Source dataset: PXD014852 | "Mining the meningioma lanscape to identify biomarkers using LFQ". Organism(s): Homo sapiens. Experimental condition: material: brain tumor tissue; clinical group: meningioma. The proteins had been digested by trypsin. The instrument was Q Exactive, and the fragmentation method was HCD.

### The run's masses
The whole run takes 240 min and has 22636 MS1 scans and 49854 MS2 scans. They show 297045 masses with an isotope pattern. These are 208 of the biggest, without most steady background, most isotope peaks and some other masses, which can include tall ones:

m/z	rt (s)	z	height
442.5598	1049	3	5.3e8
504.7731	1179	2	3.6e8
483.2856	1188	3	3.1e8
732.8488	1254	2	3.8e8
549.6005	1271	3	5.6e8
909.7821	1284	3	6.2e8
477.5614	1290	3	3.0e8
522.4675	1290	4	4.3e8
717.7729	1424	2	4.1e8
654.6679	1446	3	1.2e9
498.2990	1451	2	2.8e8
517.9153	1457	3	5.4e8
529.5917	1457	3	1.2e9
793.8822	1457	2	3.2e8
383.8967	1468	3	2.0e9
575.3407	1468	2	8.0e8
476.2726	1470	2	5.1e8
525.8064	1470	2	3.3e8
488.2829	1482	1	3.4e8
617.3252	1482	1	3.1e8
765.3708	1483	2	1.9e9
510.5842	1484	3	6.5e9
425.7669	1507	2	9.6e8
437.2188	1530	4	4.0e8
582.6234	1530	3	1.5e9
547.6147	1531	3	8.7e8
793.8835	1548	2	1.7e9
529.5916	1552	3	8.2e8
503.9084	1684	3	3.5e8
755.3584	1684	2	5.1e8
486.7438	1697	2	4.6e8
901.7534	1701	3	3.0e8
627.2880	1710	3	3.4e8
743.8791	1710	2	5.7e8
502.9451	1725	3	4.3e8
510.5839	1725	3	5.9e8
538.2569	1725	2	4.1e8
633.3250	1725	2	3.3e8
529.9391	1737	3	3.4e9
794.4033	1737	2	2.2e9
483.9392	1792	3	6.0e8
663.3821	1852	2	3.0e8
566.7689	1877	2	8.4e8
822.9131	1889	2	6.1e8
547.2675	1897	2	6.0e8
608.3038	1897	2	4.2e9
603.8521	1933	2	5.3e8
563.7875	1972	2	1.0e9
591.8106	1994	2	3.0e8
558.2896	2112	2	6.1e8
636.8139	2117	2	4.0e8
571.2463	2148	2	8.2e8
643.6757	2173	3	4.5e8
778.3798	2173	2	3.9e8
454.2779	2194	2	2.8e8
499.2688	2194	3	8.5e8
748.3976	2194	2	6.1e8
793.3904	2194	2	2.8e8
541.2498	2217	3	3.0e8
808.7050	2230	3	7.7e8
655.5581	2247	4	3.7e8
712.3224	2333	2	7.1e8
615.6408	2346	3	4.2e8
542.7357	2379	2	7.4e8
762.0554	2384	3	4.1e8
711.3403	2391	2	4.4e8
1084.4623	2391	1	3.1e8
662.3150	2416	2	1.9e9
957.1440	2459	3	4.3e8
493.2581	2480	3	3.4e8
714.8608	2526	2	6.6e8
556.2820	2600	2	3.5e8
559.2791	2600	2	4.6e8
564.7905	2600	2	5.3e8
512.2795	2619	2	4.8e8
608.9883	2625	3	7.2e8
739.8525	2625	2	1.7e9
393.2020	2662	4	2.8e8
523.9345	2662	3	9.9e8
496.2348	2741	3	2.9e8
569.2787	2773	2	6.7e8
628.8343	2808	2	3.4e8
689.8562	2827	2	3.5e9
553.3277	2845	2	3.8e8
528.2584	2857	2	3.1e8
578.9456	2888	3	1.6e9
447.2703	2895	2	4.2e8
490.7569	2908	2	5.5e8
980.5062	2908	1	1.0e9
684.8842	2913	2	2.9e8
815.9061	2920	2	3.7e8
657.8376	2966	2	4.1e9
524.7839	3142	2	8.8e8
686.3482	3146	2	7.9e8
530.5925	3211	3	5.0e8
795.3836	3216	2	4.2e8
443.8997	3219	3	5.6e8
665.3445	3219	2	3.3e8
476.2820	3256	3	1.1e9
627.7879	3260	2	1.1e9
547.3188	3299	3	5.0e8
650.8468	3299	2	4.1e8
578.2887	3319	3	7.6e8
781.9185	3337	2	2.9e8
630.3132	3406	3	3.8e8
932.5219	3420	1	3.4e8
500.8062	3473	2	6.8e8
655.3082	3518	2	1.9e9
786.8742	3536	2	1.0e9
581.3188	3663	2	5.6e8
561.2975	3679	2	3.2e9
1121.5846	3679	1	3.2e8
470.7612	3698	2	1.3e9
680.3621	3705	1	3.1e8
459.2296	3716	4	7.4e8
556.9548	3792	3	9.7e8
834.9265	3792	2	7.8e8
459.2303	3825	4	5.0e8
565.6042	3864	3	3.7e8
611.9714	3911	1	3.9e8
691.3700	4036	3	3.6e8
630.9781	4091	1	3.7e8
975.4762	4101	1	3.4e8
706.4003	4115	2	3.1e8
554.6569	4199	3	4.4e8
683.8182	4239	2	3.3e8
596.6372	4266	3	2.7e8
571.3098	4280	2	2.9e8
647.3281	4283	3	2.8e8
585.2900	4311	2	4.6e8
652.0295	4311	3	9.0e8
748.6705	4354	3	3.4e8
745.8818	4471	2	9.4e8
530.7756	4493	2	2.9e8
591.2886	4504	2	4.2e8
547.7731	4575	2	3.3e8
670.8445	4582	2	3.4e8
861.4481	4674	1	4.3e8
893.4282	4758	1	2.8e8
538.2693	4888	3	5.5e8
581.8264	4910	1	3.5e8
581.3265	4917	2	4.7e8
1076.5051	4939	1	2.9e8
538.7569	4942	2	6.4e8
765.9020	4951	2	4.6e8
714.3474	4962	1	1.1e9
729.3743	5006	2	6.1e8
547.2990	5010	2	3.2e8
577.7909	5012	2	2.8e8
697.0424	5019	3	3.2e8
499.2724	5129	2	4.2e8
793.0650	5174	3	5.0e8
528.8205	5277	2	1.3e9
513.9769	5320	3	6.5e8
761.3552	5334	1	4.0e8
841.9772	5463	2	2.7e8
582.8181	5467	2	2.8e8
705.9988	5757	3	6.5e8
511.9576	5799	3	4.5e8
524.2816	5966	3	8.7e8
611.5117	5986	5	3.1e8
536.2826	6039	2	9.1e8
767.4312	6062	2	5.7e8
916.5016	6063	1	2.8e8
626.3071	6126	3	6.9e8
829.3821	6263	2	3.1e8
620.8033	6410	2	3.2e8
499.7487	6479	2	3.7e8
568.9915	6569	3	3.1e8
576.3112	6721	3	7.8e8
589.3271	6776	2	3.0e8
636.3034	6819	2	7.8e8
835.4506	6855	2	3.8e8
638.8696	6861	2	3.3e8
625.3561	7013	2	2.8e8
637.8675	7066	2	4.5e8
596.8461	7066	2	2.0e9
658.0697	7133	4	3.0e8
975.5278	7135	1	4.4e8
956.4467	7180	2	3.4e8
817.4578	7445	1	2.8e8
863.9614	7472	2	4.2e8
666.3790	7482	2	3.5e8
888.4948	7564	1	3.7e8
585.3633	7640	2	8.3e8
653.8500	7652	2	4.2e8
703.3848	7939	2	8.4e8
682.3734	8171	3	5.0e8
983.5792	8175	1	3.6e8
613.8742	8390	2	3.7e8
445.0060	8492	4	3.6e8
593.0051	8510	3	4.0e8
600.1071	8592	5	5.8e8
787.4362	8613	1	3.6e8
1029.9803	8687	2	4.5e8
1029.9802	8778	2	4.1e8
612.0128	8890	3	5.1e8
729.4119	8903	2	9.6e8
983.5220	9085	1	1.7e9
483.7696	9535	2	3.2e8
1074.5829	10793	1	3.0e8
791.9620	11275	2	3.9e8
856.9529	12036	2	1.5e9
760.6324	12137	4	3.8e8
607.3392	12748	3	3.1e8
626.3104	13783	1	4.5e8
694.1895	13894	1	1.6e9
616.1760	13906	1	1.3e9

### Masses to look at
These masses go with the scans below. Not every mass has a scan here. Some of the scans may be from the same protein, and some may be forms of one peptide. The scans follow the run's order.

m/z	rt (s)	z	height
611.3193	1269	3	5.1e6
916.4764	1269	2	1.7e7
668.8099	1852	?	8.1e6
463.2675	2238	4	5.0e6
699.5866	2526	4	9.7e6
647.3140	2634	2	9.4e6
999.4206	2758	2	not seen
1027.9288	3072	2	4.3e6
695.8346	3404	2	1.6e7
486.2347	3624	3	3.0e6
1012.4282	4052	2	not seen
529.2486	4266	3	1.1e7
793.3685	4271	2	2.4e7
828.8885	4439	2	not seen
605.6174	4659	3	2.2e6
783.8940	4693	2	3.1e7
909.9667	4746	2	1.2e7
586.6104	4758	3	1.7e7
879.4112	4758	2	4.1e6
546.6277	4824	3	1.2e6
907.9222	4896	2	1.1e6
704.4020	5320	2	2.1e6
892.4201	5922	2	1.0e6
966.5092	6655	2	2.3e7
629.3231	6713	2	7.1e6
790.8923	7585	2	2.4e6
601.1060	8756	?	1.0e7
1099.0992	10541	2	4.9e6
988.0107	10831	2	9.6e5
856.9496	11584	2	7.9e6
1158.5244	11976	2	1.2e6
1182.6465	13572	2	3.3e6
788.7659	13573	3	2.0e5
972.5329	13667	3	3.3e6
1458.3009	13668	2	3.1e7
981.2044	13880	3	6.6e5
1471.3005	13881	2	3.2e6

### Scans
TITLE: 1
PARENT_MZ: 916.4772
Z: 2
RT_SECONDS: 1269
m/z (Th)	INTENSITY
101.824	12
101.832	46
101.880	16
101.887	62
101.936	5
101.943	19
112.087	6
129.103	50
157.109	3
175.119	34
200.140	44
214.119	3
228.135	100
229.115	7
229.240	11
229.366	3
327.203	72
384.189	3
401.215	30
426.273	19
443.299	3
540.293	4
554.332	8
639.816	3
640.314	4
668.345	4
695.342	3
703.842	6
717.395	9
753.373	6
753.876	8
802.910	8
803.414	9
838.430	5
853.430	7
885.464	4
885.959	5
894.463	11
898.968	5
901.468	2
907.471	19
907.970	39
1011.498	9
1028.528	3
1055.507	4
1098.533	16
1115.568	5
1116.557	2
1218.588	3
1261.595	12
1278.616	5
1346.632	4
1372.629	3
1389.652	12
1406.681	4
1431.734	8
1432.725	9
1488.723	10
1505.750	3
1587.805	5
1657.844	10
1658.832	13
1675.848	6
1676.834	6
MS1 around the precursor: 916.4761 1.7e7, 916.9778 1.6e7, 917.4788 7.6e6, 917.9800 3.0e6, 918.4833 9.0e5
Annotation:
112.09	R-NH3 immonium
129.10	a1
157.11	y1-H2O
175.12	y1
200.14	a2
228.14	b2
327.20	b3
384.19	y3-NH3
401.22	y3
426.27	b4
540.29	y4-NH3
554.33	b5
639.82	y11(2+)
640.31	y11(2+) iso1
668.35	y5-NH3
703.84	y12(2+)
717.40	b6
753.37	y13(2+)
753.88	y13(2+) iso1
802.91	y14(2+)
803.41	y14(2+) iso1
838.43	y15(2+)
853.43	y7-NH3
907.47	precursor-H2O(2+)
907.97	precursor-NH3(2+)
1011.50	y9-NH3
1028.53	y9
1098.53	y10-NH3
1115.57	y10
1261.60	y11-NH3
1278.62	y11
1389.65	y12-NH3
1406.68	y12
1431.73	b13
1488.72	y13-NH3
1505.75	y13
1587.81	y14-NH3
1657.84	b15
1658.83	y15-NH3
1675.85	y15
Top hit: [Carbamidomethyl]-VAVVQYSGTGQQRPER 0.90

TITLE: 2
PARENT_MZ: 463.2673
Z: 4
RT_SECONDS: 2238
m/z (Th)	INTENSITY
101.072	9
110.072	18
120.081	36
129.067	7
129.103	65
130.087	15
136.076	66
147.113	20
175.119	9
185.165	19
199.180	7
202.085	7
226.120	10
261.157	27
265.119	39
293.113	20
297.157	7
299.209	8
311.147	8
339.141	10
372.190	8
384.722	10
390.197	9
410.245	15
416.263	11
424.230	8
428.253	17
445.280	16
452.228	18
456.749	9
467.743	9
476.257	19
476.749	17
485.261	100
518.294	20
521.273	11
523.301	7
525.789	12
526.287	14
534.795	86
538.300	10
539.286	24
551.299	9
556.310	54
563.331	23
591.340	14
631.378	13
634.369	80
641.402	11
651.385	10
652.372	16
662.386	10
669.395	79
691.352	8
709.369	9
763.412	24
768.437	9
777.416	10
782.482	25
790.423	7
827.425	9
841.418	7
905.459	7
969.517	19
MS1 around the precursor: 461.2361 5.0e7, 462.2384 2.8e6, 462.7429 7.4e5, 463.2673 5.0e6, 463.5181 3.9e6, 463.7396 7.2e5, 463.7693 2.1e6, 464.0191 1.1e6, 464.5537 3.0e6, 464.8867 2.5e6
Annotation:
101.07	Q immonium
110.07	H immonium
129.10	y1-H2O
130.09	y1-NH3
147.11	y1
261.16	y2
299.21	b3
339.14	internal GGSH
372.19	y3-H2O
384.72	y6(2+)
390.20	y3
410.25	b4-H2O
428.25	b4
456.75	y8(2+)
476.26	y9-H2O(2+)
476.75	y9-NH3(2+)
485.26	y9(2+)
518.29	y4
525.79	y10-H2O(2+)
526.29	y10-NH3(2+)
534.80	y10(2+)
538.30	b5-H2O
539.29	b5-NH3
556.31	b5
591.34	y11(2+)
631.38	y5
641.40	a6
651.39	b6-H2O
652.37	b6-NH3
669.40	b6
768.44	y6
782.48	b7
969.52	y9
Top hit: KGLEQLLVGGSHLKENK 0.99

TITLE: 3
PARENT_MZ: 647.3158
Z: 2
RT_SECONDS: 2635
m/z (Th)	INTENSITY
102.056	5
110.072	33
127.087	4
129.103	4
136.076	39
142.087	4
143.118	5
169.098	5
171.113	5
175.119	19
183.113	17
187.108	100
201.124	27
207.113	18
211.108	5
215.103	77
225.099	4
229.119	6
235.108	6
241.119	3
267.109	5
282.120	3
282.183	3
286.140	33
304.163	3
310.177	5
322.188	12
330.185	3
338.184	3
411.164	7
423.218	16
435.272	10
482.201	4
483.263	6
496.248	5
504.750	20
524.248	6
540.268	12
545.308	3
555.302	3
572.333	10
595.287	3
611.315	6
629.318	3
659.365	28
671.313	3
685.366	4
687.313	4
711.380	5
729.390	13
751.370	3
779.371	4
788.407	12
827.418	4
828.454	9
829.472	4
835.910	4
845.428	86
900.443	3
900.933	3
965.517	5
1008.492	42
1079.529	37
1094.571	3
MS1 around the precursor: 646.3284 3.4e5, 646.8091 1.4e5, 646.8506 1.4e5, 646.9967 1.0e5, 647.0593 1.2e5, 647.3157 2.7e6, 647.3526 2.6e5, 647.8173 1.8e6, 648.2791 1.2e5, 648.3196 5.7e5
Annotation:
102.06	E immonium
110.07	H immonium
136.08	Y immonium
143.12	internal VA-CO
171.11	internal VA
175.12	y1
187.11	a2
207.11	internal AY-CO
215.10	b2
225.10	internal SH
235.11	internal AY
286.14	b3
322.19	y2
330.19	y5(2+)
338.18	internal SHL
411.16	internal GESH
423.22	y7(2+)
435.27	y3
504.75	y8(2+)
540.27	y9(2+)
555.30	y4-NH3
572.33	y4
659.37	y5
788.41	y6
827.42	y7-H2O
845.43	y7
1008.49	y8
1079.53	y9
Top hit: DVAYGESHLFR 0.99

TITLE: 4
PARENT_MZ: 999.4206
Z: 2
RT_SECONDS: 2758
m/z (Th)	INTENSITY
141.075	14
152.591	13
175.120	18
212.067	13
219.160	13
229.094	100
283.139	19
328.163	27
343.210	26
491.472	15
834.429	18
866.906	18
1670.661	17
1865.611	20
Annotation:
175.12	y1
212.07	b2-NH3
229.09	b2
328.16	b3
343.21	y3
Top hit: NNVEQVC[Carbamidomethyl]C[Carbamidomethyl]SFEC[Carbamidomethyl]QPAR 0.90

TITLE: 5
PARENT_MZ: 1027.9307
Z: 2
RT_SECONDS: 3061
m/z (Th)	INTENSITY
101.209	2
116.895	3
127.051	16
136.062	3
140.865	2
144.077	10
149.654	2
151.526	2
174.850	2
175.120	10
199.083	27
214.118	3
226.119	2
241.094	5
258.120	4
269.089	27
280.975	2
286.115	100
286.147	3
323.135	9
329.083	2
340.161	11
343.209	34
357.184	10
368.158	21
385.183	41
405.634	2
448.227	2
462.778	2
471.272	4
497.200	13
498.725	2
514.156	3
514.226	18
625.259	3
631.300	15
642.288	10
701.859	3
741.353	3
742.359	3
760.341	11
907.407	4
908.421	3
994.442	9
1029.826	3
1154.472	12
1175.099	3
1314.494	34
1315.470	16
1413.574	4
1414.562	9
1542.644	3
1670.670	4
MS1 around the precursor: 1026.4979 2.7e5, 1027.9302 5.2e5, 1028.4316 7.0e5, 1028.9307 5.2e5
Against scan 4, the neutral mass is about 57.02 Da heavier. The peaks in common include scan 4's y1 and y3. Shifted by that mass: scan 4's b2 to 286.12, b3 to 385.18.
Annotation:
144.08	a1
175.12	y1
214.12	internal NV
226.12	internal QP
258.12	a2
269.09	b2-NH3
286.12	b2
343.21	y3
357.18	a3
368.16	b3-NH3
385.18	b3
471.27	y4
497.20	b4-NH3
514.23	b4
625.26	b5-NH3
631.30	y5
642.29	b5
741.35	b6
760.34	y6
907.41	y7
994.44	y8
1154.47	y9
1314.49	y10
1413.57	y11
1670.67	y13
Top hit: [Carbamidomethyl]-NNVEQVC[Carbamidomethyl]C[Carbamidomethyl]SFEC[Carbamidomethyl]QPAR 0.65

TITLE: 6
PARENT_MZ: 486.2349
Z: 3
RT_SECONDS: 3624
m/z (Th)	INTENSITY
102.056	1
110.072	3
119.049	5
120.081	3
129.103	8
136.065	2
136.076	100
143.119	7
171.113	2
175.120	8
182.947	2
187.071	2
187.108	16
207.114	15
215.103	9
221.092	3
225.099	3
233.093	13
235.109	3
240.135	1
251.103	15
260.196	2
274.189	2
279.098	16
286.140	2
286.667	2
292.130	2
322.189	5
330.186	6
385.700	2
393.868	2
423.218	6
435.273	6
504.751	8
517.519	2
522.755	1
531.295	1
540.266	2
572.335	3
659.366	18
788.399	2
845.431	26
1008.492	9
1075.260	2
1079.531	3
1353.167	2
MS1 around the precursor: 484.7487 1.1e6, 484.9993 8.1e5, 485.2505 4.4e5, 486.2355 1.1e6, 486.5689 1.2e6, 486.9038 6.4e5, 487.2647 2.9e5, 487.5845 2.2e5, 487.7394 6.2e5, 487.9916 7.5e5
Against scan 3, this peptide measures about 163.07 Da heavier. The peaks in common include scan 3's y5, y5(2+), y7, y7(2+), y8, y8(2+), y9 and y9(2+).
Annotation:
102.06	E immonium
110.07	H immonium
120.08	F immonium
136.08	Y immonium
143.12	internal VA-CO
171.11	internal VA
175.12	y1
187.07	internal GE
187.11	internal DV-CO
207.11	internal AY-CO
215.10	internal DV
221.09	internal YG
225.10	internal SH
235.11	internal AY
251.10	a2
279.10	b2
286.14	internal DVA
286.67	y4(2+)
292.13	internal AYG
322.19	y2
330.19	y5(2+)
385.70	y6-H2O(2+)
423.22	y7(2+)
435.27	y3
504.75	y8(2+)
540.27	y9(2+)
572.34	y4
659.37	y5
845.43	y7
1008.49	y8
1079.53	y9
Top hit: YDVAYGESHLFR 0.99

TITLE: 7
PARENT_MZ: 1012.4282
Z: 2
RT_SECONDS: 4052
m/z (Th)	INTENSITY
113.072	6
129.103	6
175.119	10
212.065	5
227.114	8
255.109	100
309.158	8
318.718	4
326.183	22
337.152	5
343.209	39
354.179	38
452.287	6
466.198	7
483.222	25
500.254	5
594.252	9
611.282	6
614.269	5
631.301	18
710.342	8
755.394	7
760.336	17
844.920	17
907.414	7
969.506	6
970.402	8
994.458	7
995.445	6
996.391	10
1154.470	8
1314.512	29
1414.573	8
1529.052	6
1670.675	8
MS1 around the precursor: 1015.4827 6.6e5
Compared with scan 4, this peptide measures about 26.02 Da heavier. Shared peaks include that scan's y1 and y3. Shifted by that mass: scan 4's b2 to 255.11, b3 to 354.18.
Annotation:
113.07	a1
175.12	y1
227.11	a2
255.11	b2
326.18	a3
337.15	b3-NH3
343.21	y3
354.18	b3
466.20	b4-NH3
483.22	b4
594.25	b5-NH3
611.28	b5
614.27	y5-NH3
631.30	y5
710.34	b6
760.34	y6
907.41	y7
1154.47	y9
1314.51	y10
1670.68	y13
Top hit: [Delta:H(2)C(2)]-NNVEQVC[Carbamidomethyl]C[Carbamidomethyl]SFEC[Carbamidomethyl]QPAR 0.85

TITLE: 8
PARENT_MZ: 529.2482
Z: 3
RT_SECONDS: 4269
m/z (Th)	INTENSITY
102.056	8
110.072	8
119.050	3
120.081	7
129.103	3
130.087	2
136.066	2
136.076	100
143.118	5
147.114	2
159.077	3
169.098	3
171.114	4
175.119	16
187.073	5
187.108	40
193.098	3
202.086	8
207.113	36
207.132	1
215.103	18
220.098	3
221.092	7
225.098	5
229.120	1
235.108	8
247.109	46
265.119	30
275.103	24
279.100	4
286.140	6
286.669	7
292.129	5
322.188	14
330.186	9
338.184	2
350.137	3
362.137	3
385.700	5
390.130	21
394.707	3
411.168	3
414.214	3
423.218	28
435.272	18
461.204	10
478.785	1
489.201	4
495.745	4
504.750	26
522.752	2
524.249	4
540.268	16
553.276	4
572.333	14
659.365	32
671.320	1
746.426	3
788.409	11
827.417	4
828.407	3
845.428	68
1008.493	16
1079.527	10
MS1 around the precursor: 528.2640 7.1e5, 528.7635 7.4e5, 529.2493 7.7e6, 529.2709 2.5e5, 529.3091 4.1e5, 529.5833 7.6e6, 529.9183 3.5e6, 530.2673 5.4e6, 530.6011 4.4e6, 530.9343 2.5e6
Against scan 6, the neutral mass is about 129.04 Da heavier. Recurring here: that scan's y5, y5(2+), y7, y7(2+), y8, y8(2+), y9 and y9(2+).
Annotation:
102.06	a1
110.07	H immonium
120.08	F immonium
136.08	Y immonium
143.12	internal VA-CO
159.08	internal GE-CO
171.11	internal VA
175.12	y1
187.07	internal GE
187.11	internal DV-CO
193.10	internal YG-CO
207.11	internal AY-CO
215.10	internal DV
221.09	internal YG
225.10	internal SH
235.11	internal AY
265.12	a2
275.10	b2-H2O
279.10	internal YD
286.14	internal DVA
286.67	y4(2+)
292.13	internal AYG
322.19	y2
330.19	y5(2+)
338.18	internal SHL
350.14	internal YGE
385.70	y6-H2O(2+)
390.13	b3-H2O
394.71	y6(2+)
414.21	y7-H2O(2+)
423.22	y7(2+)
435.27	y3
489.20	b4-H2O
495.75	y8-H2O(2+)
504.75	y8(2+)
540.27	y9(2+)
572.33	y4
659.37	y5
788.41	y6
827.42	y7-H2O
828.41	y7-NH3
845.43	y7
1008.49	y8
1079.53	y9
Top hit: EYDVAYGESHLFR 0.99

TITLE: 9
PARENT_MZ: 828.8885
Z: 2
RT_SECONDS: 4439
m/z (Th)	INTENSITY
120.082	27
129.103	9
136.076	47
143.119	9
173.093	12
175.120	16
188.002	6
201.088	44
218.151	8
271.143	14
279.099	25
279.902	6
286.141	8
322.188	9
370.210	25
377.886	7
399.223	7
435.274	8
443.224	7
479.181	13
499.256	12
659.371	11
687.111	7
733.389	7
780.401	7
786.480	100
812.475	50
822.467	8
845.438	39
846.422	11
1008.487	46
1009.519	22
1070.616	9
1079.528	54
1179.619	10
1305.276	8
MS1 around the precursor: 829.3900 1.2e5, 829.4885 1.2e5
Compared with scan 8, the neutral mass is about 71.04 Da heavier. Recurring here: scan 8's y1, y2, y3, y5, y7, y8 and y9.
Annotation:
120.08	F immonium
136.08	Y immonium
173.09	a2
175.12	y1
201.09	b2
279.10	internal YD
286.14	internal DVA
322.19	y2
435.27	y3
479.18	b4
659.37	y5
845.44	y7
1008.49	y8
1079.53	y9
Top hit: AEYDVAYGESHLFR 0.99

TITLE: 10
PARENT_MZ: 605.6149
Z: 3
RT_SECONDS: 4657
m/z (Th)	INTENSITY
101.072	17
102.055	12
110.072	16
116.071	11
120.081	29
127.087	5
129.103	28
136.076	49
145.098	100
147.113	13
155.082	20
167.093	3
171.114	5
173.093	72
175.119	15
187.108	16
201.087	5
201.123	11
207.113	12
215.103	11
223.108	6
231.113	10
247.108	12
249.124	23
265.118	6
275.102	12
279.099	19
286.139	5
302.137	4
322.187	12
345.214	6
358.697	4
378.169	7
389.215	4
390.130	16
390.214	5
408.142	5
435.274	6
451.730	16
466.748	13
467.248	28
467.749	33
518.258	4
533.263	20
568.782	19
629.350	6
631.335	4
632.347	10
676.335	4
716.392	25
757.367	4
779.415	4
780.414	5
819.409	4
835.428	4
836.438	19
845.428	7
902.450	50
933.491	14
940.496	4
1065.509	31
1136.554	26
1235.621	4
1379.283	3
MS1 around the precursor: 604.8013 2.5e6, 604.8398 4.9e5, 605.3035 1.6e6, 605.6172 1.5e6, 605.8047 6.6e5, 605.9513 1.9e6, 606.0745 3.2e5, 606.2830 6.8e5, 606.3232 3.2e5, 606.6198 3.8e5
Against scan 9, the neutral mass is about 158.06 Da heavier. The peaks in common include scan 9's y1, y2 and y3.
Annotation:
102.06	E immonium
110.07	H immonium
120.08	F immonium
136.08	Y immonium
145.10	a2
155.08	b2-H2O
171.11	internal VA
173.09	b2
175.12	y1
187.11	internal DV-CO
201.09	internal AE
215.10	internal DV
279.10	internal YD
286.14	internal DVA
302.14	b3
322.19	y2
358.70	y5(2+)
378.17	internal YDV
390.13	internal EYD-H2O
408.14	internal EYD
435.27	y3
451.73	y7(2+)
533.26	y8(2+)
568.78	y9(2+)
629.35	y4
716.39	y5
757.37	y12(2+)
845.43	y6
902.45	y7
1065.51	y8
1136.55	y9
1235.62	y10
Top hit: TAEYDVAYGESH[Carbamidomethyl]LFR 0.90

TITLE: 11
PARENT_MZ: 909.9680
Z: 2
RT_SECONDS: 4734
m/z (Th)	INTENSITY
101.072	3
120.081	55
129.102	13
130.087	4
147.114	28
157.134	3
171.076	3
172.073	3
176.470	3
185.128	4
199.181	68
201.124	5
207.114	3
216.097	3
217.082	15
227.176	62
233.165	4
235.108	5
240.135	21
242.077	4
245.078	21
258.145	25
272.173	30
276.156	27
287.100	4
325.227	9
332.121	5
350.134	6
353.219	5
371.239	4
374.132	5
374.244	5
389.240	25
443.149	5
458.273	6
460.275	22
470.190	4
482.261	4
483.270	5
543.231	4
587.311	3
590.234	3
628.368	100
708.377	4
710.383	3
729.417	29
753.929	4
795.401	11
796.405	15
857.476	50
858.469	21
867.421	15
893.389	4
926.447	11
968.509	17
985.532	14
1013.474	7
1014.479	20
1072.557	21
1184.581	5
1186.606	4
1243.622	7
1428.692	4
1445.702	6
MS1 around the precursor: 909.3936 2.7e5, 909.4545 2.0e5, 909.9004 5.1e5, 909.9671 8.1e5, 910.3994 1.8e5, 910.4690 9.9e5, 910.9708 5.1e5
Annotation:
101.07	Q immonium
120.08	F immonium
129.10	y1-H2O
130.09	y1-NH3
147.11	y1
157.13	internal AI-CO
172.07	internal GN
185.13	internal AI
199.18	a2
207.11	internal FS-CO
216.10	internal SQ
227.18	b2
235.11	internal FS
240.14	internal PAA
258.15	y2-H2O
276.16	y2
287.10	internal DGN
350.13	internal FSD
353.22	internal PAAI
374.13	internal SDGN
374.24	b3
389.24	y3
460.28	y4
482.26	internal PAAIE
628.37	y6
729.42	y7
857.48	y9
968.51	y10-NH3
985.53	y10
1072.56	y11
1186.61	y12
1243.62	y13
1445.70	y15
Top hit: LLFSDGNSQGATPAAIEK 0.99

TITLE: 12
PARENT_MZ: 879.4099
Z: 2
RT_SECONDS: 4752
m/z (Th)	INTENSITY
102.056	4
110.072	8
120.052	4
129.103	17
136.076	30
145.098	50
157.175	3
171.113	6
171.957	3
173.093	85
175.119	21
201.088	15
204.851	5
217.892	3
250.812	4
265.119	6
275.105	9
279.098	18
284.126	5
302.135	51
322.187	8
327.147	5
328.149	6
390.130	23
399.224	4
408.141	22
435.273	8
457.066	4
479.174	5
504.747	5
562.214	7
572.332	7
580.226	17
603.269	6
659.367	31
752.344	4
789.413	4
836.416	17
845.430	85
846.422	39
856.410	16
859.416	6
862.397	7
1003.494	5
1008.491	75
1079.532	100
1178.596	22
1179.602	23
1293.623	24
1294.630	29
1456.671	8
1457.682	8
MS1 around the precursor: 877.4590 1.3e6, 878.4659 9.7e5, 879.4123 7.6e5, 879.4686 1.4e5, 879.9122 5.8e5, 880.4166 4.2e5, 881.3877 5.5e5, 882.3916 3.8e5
Against scan 10, the neutral mass is about 57.02 Da lighter. The peaks in common include scan 10's b2, b3, y1, y2 and y3. Moved by the same mass, divided by the ion's charge: scan 10's y4 to 572.33, y5 to 659.37, y7 to 845.43, y8 to 1008.49, y8(2+) to 504.75.
Annotation:
102.06	E immonium
110.07	H immonium
136.08	Y immonium
145.10	a2
171.11	internal VA
173.09	b2
175.12	y1
201.09	internal AE
279.10	internal YD
284.13	b3-H2O
302.14	b3
322.19	y2
390.13	internal EYD-H2O
408.14	internal EYD
435.27	y3
479.17	internal AEYD
504.75	y8(2+)
562.21	b5-H2O
572.33	y4
580.23	b5
659.37	y5
845.43	y7
1008.49	y8
1079.53	y9
1178.60	y10
1179.60	y10 iso1
1293.62	y11
1294.63	y11 iso1
Top hit: TAEYDVAYGESHLFR 0.99

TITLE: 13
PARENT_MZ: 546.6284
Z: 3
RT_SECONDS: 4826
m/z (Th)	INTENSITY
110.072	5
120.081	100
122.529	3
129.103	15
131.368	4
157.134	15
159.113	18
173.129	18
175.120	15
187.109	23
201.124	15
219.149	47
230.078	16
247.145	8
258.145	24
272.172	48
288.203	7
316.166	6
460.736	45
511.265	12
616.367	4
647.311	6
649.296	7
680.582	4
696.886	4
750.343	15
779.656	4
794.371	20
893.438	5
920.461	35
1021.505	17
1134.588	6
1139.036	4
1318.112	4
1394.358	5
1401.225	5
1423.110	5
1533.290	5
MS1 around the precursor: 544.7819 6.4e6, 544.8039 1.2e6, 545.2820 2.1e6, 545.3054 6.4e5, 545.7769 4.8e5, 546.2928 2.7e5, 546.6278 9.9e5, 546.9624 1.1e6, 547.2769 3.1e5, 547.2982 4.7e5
Annotation:
110.07	H immonium
120.08	F immonium
159.11	internal SV-CO
175.12	y1
187.11	internal SV
219.15	a2
247.15	b2
258.15	internal SVA
272.17	y2
316.17	b3-H2O
460.74	y7(2+)
511.27	y8(2+)
649.30	internal PDH[Carbamidomethyl]LE
920.46	y7
1021.51	y8
1134.59	y9
Top hit: VFSVAITPDH[Carbamidomethyl]LEPR 0.30; VFSVAITPDHLE[Carbamidomethyl]PR 0.05
The site of the modification is ambiguous.

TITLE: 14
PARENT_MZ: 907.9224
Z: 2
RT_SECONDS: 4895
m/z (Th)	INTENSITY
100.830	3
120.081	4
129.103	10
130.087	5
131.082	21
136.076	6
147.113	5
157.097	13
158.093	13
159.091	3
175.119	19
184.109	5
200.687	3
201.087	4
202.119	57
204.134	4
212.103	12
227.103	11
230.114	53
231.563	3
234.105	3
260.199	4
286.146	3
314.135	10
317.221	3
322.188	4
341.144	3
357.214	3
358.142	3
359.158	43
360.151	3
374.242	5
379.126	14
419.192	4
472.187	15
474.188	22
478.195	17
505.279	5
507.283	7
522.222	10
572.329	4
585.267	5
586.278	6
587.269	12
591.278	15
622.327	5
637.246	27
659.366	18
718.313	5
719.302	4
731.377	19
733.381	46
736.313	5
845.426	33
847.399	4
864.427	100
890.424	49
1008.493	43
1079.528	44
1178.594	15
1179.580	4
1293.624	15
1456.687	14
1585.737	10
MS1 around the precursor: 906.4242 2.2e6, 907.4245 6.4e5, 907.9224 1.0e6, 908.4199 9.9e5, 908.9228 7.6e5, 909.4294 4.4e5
Relative to scan 12, this peptide measures about 57.03 Da heavier. Recurring here: scan 12's y2, y4, y5, y7, y8, y9, y10 and y11. Moved by the same mass: that scan's b2 to 230.11, b3 to 359.16, b5 to 637.25.
Annotation:
120.08	F immonium
131.08	a1
136.08	Y immonium
158.09	y1-NH3
175.12	y1
201.09	internal AE
202.12	a2
212.10	b2-H2O
230.11	b2
322.19	y2
341.14	b3-H2O
359.16	b3
522.22	b4
572.33	y4
637.25	b5
659.37	y5
718.31	b6-H2O
736.31	b6
845.43	y7
1008.49	y8
1079.53	y9
1178.59	y10
1293.62	y11
1456.69	y12
1585.74	y13
Top hit: [Carbamidomethyl]-TAEYDVAYGESHLFR 0.65

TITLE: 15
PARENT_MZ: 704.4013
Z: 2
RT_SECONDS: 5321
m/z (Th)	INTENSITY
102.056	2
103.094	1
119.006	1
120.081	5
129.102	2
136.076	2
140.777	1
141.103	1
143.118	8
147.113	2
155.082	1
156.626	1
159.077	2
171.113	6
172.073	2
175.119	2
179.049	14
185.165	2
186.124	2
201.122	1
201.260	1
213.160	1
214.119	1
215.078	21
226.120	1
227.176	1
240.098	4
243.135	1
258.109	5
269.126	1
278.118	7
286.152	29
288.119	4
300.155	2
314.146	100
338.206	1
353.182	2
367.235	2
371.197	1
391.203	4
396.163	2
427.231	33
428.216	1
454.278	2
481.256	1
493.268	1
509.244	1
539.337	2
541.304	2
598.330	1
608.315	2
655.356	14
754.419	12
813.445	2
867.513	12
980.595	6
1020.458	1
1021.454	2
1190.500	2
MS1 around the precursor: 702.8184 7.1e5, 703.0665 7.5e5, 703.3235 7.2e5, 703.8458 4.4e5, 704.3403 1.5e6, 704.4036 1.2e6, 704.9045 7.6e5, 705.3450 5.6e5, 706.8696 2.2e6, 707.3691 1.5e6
Annotation:
102.06	E immonium
129.10	y1-H2O
143.12	a2
147.11	y1
171.11	b2
300.16	b3
428.22	b4
454.28	y3
541.30	b5
598.33	y5
655.36	y6
754.42	y7
867.51	y8
980.60	y9
Top hit: GLEQLLVGGSH[Carbamidomethyl]LK 0.75

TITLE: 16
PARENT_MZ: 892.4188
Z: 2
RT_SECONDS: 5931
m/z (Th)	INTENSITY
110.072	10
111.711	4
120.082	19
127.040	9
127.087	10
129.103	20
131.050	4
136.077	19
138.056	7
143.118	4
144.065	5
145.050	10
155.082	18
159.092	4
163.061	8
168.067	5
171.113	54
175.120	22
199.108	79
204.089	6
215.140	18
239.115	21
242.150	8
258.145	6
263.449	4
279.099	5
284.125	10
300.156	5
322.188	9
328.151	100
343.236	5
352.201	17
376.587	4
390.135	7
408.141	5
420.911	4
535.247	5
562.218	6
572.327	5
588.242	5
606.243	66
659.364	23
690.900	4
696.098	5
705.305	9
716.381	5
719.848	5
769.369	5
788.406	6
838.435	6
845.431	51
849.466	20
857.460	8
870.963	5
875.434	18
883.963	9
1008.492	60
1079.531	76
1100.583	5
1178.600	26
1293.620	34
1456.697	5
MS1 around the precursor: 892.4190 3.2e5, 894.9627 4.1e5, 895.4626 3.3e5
Relative to scan 12, this peptide measures about 26.02 Da heavier. Recurring here: scan 12's y2, y4, y5, y7, y8, y9, y10 and y11. Moved by the same mass: scan 12's b2 to 199.11, b3 to 328.15, b5 to 606.24.
Annotation:
110.07	H immonium
120.08	F immonium
136.08	Y immonium
171.11	a2
175.12	y1
199.11	b2
279.10	internal YD
300.16	a3
322.19	y2
328.15	b3
408.14	internal EYD
572.33	y4
606.24	b5
659.36	y5
705.31	b6
719.85	y12-H2O(2+)
788.41	y6
845.43	y7
1008.49	y8
1079.53	y9
1178.60	y10
1293.62	y11
1456.70	y12
Top hit: [Delta:H(2)C(2)]-TAEYDVAYGESHLFR 0.85

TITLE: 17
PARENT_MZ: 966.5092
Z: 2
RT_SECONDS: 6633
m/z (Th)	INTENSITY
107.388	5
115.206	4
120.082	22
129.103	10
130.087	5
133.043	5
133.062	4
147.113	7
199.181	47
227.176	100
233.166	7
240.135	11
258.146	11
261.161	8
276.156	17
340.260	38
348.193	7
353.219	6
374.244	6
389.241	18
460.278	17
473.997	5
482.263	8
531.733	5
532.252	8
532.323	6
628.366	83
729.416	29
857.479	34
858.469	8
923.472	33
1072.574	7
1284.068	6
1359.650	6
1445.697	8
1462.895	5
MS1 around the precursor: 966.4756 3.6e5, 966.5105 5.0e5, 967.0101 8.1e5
Compared with scan 11, this peptide measures about 113.08 Da heavier. The peaks in common include scan 11's y2, y3, y4, y6, y7, y9, y11 and y15.
Annotation:
120.08	F immonium
129.10	y1-H2O
130.09	y1-NH3
147.11	y1
199.18	a2
227.18	b2
233.17	internal LF-CO
240.14	internal PAA
258.15	y2-H2O
261.16	internal LF
276.16	y2
340.26	b3
348.19	internal LFS
353.22	internal PAAI
374.24	internal LLF
389.24	y3
460.28	y4
482.26	internal PAAIE
628.37	y6
729.42	y7
857.48	y9
1072.57	y11
1445.70	y15
Top hit: LLLFSDGNSQGATPAAIEK 0.99

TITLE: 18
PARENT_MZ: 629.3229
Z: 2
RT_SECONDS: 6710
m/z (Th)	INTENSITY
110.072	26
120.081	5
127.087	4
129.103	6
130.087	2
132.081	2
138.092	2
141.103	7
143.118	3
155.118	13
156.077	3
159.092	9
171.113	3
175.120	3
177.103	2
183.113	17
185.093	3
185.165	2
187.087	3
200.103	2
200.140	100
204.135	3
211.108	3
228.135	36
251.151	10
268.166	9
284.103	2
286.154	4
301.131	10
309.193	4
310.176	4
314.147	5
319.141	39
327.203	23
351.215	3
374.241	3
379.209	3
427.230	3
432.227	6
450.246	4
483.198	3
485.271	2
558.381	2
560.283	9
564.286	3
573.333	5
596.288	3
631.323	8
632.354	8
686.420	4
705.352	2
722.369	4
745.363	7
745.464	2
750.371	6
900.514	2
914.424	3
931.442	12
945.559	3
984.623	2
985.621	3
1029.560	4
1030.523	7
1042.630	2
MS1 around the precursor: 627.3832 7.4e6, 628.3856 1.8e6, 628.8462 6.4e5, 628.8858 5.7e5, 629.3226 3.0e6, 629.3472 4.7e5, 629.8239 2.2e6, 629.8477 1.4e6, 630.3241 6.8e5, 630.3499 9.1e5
Annotation:
110.07	H immonium
159.09	W immonium
200.10	internal AGA
200.14	a2
211.11	b2-NH3
228.14	b2
251.15	internal LH
286.15	internal VW
301.13	y2-H2O
309.19	b3-H2O
310.18	b3-NH3
314.15	internal NAGA
319.14	y2
327.20	b3
379.21	internal GALH
432.23	y3
560.28	y5
631.32	y6
745.36	y7
914.42	y8-NH3
931.44	y8
1030.52	y9
Top hit: NLVWNAGALHY 0.99

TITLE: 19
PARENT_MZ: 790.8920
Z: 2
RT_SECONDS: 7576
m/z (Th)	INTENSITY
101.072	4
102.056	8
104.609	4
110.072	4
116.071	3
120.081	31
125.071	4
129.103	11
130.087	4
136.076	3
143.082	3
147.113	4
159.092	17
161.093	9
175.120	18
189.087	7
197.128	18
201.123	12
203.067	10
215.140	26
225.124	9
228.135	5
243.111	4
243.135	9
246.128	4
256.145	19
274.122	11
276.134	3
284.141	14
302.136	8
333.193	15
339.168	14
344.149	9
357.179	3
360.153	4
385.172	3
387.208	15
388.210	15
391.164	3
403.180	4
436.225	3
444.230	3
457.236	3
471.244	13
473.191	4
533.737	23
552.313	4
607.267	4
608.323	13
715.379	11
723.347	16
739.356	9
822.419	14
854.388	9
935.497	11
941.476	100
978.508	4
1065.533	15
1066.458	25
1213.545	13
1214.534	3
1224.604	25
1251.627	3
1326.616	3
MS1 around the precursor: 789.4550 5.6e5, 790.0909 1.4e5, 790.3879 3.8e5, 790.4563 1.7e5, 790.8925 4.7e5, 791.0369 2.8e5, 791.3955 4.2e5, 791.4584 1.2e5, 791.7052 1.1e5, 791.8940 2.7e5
Annotation:
102.06	a1
136.08	Y immonium
159.09	W immonium
175.12	y1
215.14	a2
225.12	b2-H2O
243.14	b2
339.17	b3-H2O
357.18	b3
436.23	b4-H2O
471.24	y7(2+)
552.31	y4
715.38	y5
941.48	y7
1224.60	y9
Top hit: ELNPWPEYIYTR 0.95
Apparently also in the isolation window: SDVTNQLVDFQWK (2+), giving y1 147.11, b2 203.07, b3 302.14, y2 333.19, y4 608.32, y5 723.35, y6 822.42, y7 935.50

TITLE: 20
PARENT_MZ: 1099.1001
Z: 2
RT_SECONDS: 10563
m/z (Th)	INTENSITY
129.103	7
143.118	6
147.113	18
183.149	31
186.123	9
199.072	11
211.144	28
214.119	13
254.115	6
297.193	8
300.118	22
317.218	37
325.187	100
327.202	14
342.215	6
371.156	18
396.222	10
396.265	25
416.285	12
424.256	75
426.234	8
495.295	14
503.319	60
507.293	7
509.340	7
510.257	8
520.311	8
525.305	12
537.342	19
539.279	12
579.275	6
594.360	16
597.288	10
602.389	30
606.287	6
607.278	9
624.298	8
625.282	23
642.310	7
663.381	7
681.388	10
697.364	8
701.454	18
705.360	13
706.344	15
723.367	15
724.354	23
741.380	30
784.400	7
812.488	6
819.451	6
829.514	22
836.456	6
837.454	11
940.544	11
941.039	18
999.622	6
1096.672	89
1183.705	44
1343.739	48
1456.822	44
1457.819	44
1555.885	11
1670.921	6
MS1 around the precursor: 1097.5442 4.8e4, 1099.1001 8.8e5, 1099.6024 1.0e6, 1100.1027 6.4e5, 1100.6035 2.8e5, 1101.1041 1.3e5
Annotation:
129.10	y1-H2O
147.11	y1
183.15	internal PL-CO
186.12	internal NV-CO
199.07	b2-H2O
211.14	internal PL
214.12	internal NV
300.12	b3-H2O
317.22	y3
325.19	internal PLN
327.20	internal LNV
396.22	internal PGIQ
416.29	y4
424.26	internal PLNV
426.23	internal TPLN
495.30	internal PGIQV
503.32	y5
510.26	b5-H2O
537.34	internal PLNVL
594.36	internal PGIQVV
602.39	y6
624.30	b6-H2O
625.28	b6-NH3
642.31	b6
701.45	y7
723.37	b7-H2O
724.35	b7-NH3
741.38	b7
812.49	y8-NH3
829.51	y8
836.46	b8-H2O
940.54	y18(2+)
941.04	y18(2+) iso1
999.62	y10
1096.67	y11
1183.71	y12
1343.74	y13
1456.82	y14
1457.82	y14 iso1
1555.89	y15
Top hit: DTTPLNVLC[Carbamidomethyl]SPGIQVVSVGIK 0.99

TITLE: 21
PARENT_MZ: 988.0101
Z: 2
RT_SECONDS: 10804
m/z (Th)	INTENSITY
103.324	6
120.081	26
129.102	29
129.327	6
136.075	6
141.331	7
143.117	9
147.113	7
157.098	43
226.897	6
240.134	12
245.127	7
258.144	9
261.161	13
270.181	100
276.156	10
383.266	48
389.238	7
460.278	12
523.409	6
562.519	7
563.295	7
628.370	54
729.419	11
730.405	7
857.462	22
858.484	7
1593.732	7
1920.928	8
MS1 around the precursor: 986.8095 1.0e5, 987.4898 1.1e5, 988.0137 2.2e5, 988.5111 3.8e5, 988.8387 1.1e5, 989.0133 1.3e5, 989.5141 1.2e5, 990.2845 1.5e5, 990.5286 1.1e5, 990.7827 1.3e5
Relative to scan 17, the neutral mass is about 43.00 Da heavier. Recurring here: scan 17's y1, y2, y3, y4, y6, y7 and y9. Shifted by that mass: that scan's b2 to 270.18, b3 to 383.27.
Annotation:
120.08	F immonium
129.10	a1
147.11	y1
157.10	b1
240.13	internal PAA
258.14	y2-H2O
261.16	internal LF
270.18	b2
276.16	y2
383.27	b3
389.24	y3
460.28	y4
628.37	y6
729.42	y7
857.46	y9
Top hit: [Carbamyl]-LLLFSDGNSQGATPAAIEK 0.90

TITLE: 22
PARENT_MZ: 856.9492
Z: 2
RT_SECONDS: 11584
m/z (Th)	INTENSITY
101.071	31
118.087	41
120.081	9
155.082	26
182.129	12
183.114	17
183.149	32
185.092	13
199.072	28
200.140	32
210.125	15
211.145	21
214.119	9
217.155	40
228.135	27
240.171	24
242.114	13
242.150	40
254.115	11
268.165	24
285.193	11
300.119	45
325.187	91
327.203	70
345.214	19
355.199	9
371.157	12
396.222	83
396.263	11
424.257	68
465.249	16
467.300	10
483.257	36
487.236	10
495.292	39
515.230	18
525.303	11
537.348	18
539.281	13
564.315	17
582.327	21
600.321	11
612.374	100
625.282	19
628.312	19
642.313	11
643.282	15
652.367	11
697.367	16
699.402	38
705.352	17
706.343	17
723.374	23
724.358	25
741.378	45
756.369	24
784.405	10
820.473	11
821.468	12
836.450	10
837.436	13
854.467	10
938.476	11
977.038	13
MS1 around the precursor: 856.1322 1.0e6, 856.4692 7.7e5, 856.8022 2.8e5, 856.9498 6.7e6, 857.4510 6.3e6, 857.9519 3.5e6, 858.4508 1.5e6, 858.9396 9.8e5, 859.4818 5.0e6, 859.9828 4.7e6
Against scan 20, the neutral mass is about 484.30 Da lighter. Shared peaks include scan 20's b6 and b7. Moved by the same mass: that scan's y6 to 118.09 (y1 here), y7 to 217.16 (y2 here), y8 to 345.21 (y3 here), y11 to 612.37 (y6 here), y12 to 699.40 (y7 here).
Annotation:
101.07	Q immonium
118.09	y1
199.07	b2-H2O
217.16	y2
242.11	internal SPG
268.17	internal PGI
300.12	b3-H2O
325.19	internal PLN
327.20	y3-H2O
345.21	y3
355.20	internal SPGI
396.22	internal PGIQ
424.26	internal PLNV
487.24	internal NVLC[Carbamidomethyl]
495.29	internal PGIQV
612.37	y6
625.28	b6-NH3
642.31	b6
699.40	y7
723.37	b7-H2O
724.36	b7-NH3
741.38	b7
836.45	b8-H2O
837.44	b8-NH3
854.47	b8
Top hit: DTTPLNVLC[Carbamidomethyl]SPGIQVV 0.99

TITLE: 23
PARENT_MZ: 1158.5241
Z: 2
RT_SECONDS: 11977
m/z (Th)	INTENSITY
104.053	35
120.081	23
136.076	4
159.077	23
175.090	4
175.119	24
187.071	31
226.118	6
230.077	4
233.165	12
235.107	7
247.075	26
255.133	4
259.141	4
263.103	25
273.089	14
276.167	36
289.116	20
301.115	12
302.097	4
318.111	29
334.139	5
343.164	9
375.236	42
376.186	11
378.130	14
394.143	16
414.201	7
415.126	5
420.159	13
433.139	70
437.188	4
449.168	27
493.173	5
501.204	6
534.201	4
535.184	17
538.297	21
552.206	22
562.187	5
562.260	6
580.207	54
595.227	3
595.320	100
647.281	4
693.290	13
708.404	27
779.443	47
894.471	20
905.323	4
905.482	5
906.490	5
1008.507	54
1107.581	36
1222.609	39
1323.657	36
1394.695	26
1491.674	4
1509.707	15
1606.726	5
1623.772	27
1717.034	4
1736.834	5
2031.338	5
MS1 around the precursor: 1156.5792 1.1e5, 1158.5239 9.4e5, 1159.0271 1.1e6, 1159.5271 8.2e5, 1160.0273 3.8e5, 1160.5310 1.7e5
Annotation:
104.05	M immonium
120.08	F immonium
136.08	Y immonium
159.08	a2
175.12	y1
187.07	b2
230.08	internal ND
235.11	internal DF-CO
247.08	internal MD
259.14	y2-NH3
263.10	internal DF
276.17	y2
301.12	internal NDA
318.11	b3
343.16	internal IND
375.24	y3
376.19	internal DFI
394.14	internal MDF
414.20	internal INDA
415.13	b4-H2O
433.14	b4
538.30	y4
562.19	b5-H2O
580.21	b5
595.32	y5
693.29	b6
708.40	y6
779.44	y7
894.47	y8
905.32	b8-NH3
1008.51	y9
1107.58	y10
1222.61	y11
1323.66	y12
1394.70	y13
1509.71	y14
1606.73	y15-NH3
1623.77	y15
1736.83	y16
Top hit: DAMDFINDATDVNDALGYVTR 0.99

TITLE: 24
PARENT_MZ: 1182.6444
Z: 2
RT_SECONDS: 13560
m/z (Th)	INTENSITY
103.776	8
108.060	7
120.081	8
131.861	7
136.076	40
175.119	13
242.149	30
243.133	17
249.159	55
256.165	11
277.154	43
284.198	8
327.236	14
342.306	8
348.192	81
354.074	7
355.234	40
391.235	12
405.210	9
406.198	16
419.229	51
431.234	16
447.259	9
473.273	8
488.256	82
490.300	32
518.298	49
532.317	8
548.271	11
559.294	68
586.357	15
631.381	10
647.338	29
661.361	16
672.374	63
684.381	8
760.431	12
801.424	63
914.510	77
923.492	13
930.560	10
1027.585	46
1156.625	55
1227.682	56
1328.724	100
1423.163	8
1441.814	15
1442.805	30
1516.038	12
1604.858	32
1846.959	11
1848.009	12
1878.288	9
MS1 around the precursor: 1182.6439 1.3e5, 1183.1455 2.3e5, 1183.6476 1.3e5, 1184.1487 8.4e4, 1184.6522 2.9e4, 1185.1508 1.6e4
Annotation:
136.08	Y immonium
175.12	y1
242.15	internal AAV
243.13	internal LE
249.16	a2
256.17	internal LAA
277.15	b2
284.20	internal AVL
348.19	b3
355.23	internal LAAV
391.24	a4
406.20	internal LEY
419.23	b4
431.23	y4
488.26	y5
490.30	a5
518.30	b5
559.29	y6
631.38	b6
672.37	y7
760.43	b7
801.42	y8
914.51	y9
923.49	b8
1027.59	y10
1156.63	y11
1227.68	y12
1328.72	y13
1441.81	y14
1604.86	y15
1846.96	y17
Top hit: YLAAVLEYLTAEILELAGNAAR 0.99

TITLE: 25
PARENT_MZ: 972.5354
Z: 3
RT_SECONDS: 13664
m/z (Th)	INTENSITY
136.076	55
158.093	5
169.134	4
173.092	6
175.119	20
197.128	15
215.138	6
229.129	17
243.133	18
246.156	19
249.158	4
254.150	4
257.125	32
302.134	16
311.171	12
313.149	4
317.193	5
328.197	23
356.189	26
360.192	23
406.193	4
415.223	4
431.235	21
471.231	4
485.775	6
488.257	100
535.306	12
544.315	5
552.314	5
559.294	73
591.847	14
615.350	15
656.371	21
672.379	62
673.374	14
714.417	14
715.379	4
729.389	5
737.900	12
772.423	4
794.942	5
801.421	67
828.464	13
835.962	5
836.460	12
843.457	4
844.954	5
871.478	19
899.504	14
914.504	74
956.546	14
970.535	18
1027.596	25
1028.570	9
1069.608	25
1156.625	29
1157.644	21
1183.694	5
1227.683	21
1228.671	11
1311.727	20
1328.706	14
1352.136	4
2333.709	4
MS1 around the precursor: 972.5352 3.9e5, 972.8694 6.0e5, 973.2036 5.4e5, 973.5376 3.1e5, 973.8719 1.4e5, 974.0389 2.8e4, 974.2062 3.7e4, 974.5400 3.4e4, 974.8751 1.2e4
Relative to scan 24, this peptide measures about 551.31 Da heavier. The peaks in common include that scan's y6, y7, y8, y9, y10, y11, y12 and y13. Shifted by that mass: that scan's b2 to 828.46 (b9 here), b3 to 899.50 (b10 here), b4 to 970.54 (b11 here), b5 to 1069.61 (b12 here), b7 to 1311.73 (b14 here).
Annotation:
136.08	Y immonium
158.09	y1-NH3
169.13	internal PV-CO
173.09	internal TA
175.12	y1
197.13	internal PV
215.14	internal LT
229.13	y2-NH3
243.13	internal LE
246.16	y2
257.13	internal NAA
302.13	internal TAE
317.19	y3
328.20	a5
356.19	b5
360.19	internal PVY
431.24	y4
471.23	y5-NH3
488.26	y5
544.32	internal PVYLA
552.31	b7
559.29	y6
615.35	internal PVYLAA
672.38	y7
715.38	b8
801.42	y8
828.46	b9
899.50	b10
914.50	y9
970.54	b11
1027.60	y10
1069.61	b12
1156.63	y11
1227.68	y12
1311.73	b14
1328.71	y13
Top hit: VGAGAPVYLAAVLEYLTAEILELAGNAAR 0.99

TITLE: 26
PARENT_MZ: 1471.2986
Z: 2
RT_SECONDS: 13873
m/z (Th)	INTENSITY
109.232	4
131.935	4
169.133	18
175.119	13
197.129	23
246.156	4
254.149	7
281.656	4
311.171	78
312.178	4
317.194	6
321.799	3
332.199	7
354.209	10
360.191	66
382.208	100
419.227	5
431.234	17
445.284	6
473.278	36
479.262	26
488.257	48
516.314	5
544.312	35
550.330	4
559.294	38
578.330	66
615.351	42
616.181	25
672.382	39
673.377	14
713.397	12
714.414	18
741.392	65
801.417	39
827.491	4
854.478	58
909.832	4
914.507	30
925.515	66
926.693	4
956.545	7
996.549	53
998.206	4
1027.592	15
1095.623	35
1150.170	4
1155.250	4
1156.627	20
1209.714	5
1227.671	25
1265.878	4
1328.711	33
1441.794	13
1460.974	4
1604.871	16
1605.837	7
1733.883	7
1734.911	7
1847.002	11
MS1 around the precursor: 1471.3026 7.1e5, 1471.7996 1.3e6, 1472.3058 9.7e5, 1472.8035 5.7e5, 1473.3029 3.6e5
Against scan 25, the neutral mass is about 26.00 Da heavier. Shared peaks include that scan's y6, y7, y8, y9, y10, y11, y12 and y13. Shifted by that mass: scan 25's b8 to 741.39, b9 to 854.48, b10 to 925.52, b11 to 996.55, b12 to 1095.62.
Annotation:
169.13	internal PV-CO
175.12	y1
197.13	internal PV
246.16	y2
254.15	b3
311.17	b4
317.19	y3
360.19	internal PVY
382.21	b5
419.23	internal YLAA
431.23	y4
473.28	internal PVYL
479.26	b6
488.26	y5
544.31	internal PVYLA
550.33	a7
559.29	y6
578.33	b7
615.35	internal PVYLAA
672.38	y7
713.40	a8
741.39	b8
801.42	y8
854.48	b9
914.51	y9
925.52	b10
996.55	b11
1027.59	y10
1095.62	b12
1156.63	y11
1227.67	y12
1328.71	y13
1441.79	y14
1604.87	y15
1733.88	y16
1847.00	y17
Top hit: [Delta:H(2)C(2)]-VGAGAPVYLAAVLEYLTAEILELAGNAAR 0.90

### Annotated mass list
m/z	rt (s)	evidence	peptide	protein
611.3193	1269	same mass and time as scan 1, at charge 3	[Carbamidomethyl]-VAVVQYSGTGQQRPER	COL6A1
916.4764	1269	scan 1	[Carbamidomethyl]-VAVVQYSGTGQQRPER	COL6A1
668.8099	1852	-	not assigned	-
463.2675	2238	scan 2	KGLEQLLVGGSHLKENK	COL6A1
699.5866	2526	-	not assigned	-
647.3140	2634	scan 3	DVAYGESHLFR	COL6A1
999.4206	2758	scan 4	NNVEQVC[Carbamidomethyl]C[Carbamidomethyl]SFEC[Carbamidomethyl]QPAR	COL6A1
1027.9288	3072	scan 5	[Carbamidomethyl]-NNVEQVC[Carbamidomethyl]C[Carbamidomethyl]SFEC[Carbamidomethyl]QPAR (uncertain)	COL6A1, if the peptide is right
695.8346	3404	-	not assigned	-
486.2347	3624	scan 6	YDVAYGESHLFR	COL6A1
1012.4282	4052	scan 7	[Delta:H(2)C(2)]-NNVEQVC[Carbamidomethyl]C[Carbamidomethyl]SFEC[Carbamidomethyl]QPAR	COL6A1
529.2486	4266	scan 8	EYDVAYGESHLFR	COL6A1
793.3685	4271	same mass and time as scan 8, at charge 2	EYDVAYGESHLFR	COL6A1
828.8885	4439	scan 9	AEYDVAYGESHLFR	COL6A1
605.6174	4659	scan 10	TAEYDVAYGESH[Carbamidomethyl]LFR	COL6A1
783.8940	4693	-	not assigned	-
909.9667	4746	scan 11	LLFSDGNSQGATPAAIEK	COL6A1
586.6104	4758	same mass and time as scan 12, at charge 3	TAEYDVAYGESHLFR	COL6A1
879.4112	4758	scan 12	TAEYDVAYGESHLFR	COL6A1
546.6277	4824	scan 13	VFSVAITPDH[Carbamidomethyl]LEPR (only a guess)	COL6A1, if the peptide is right
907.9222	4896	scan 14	[Carbamidomethyl]-TAEYDVAYGESHLFR (uncertain)	COL6A1, if the peptide is right
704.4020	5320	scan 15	GLEQLLVGGSH[Carbamidomethyl]LK (uncertain)	COL6A1, if the peptide is right
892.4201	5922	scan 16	[Delta:H(2)C(2)]-TAEYDVAYGESHLFR	COL6A1
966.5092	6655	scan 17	LLLFSDGNSQGATPAAIEK	COL6A1
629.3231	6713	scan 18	NLVWNAGALHY	COL6A1
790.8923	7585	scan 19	ELNPWPEYIYTR	TARS1
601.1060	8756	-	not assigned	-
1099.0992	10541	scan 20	DTTPLNVLC[Carbamidomethyl]SPGIQVVSVGIK	COL6A1
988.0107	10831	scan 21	[Carbamyl]-LLLFSDGNSQGATPAAIEK	COL6A1
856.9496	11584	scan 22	DTTPLNVLC[Carbamidomethyl]SPGIQVV	COL6A1
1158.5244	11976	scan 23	DAMDFINDATDVNDALGYVTR	COL6A1
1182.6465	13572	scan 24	YLAAVLEYLTAEILELAGNAAR	H2AX (or a close relative)
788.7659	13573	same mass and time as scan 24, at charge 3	YLAAVLEYLTAEILELAGNAAR	H2AX (or a close relative)
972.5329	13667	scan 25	VGAGAPVYLAAVLEYLTAEILELAGNAAR	H2AX (or a close relative)
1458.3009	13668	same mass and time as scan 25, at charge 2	VGAGAPVYLAAVLEYLTAEILELAGNAAR	H2AX (or a close relative)
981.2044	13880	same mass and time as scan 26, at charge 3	[Delta:H(2)C(2)]-VGAGAPVYLAAVLEYLTAEILELAGNAAR	H2AX (or a close relative)
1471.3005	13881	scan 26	[Delta:H(2)C(2)]-VGAGAPVYLAAVLEYLTAEILELAGNAAR	H2AX (or a close relative)

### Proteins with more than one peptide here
- Scans 1, 2, 3, 4, 6, 7, 8, 9, 10, 11, 12, 16, 17, 18, 20, 21, 22 and 23: 14 peptides of Collagen alpha-1(VI) chain (COL6A1, P12109). These scans cover residues 83-93, 135-151, 241-256, 737-757, 873-888, 905-925, 939-957 and 991-1005 of its 1028 residues. Scans 5, 13, 14 and 15 may belong here too.
- Scans 24, 25 and 26: 2 peptides of Histone H2AX (H2AX, P16104). These scans cover residues 44-72 of its 143 residues. Each could also come from a close relative.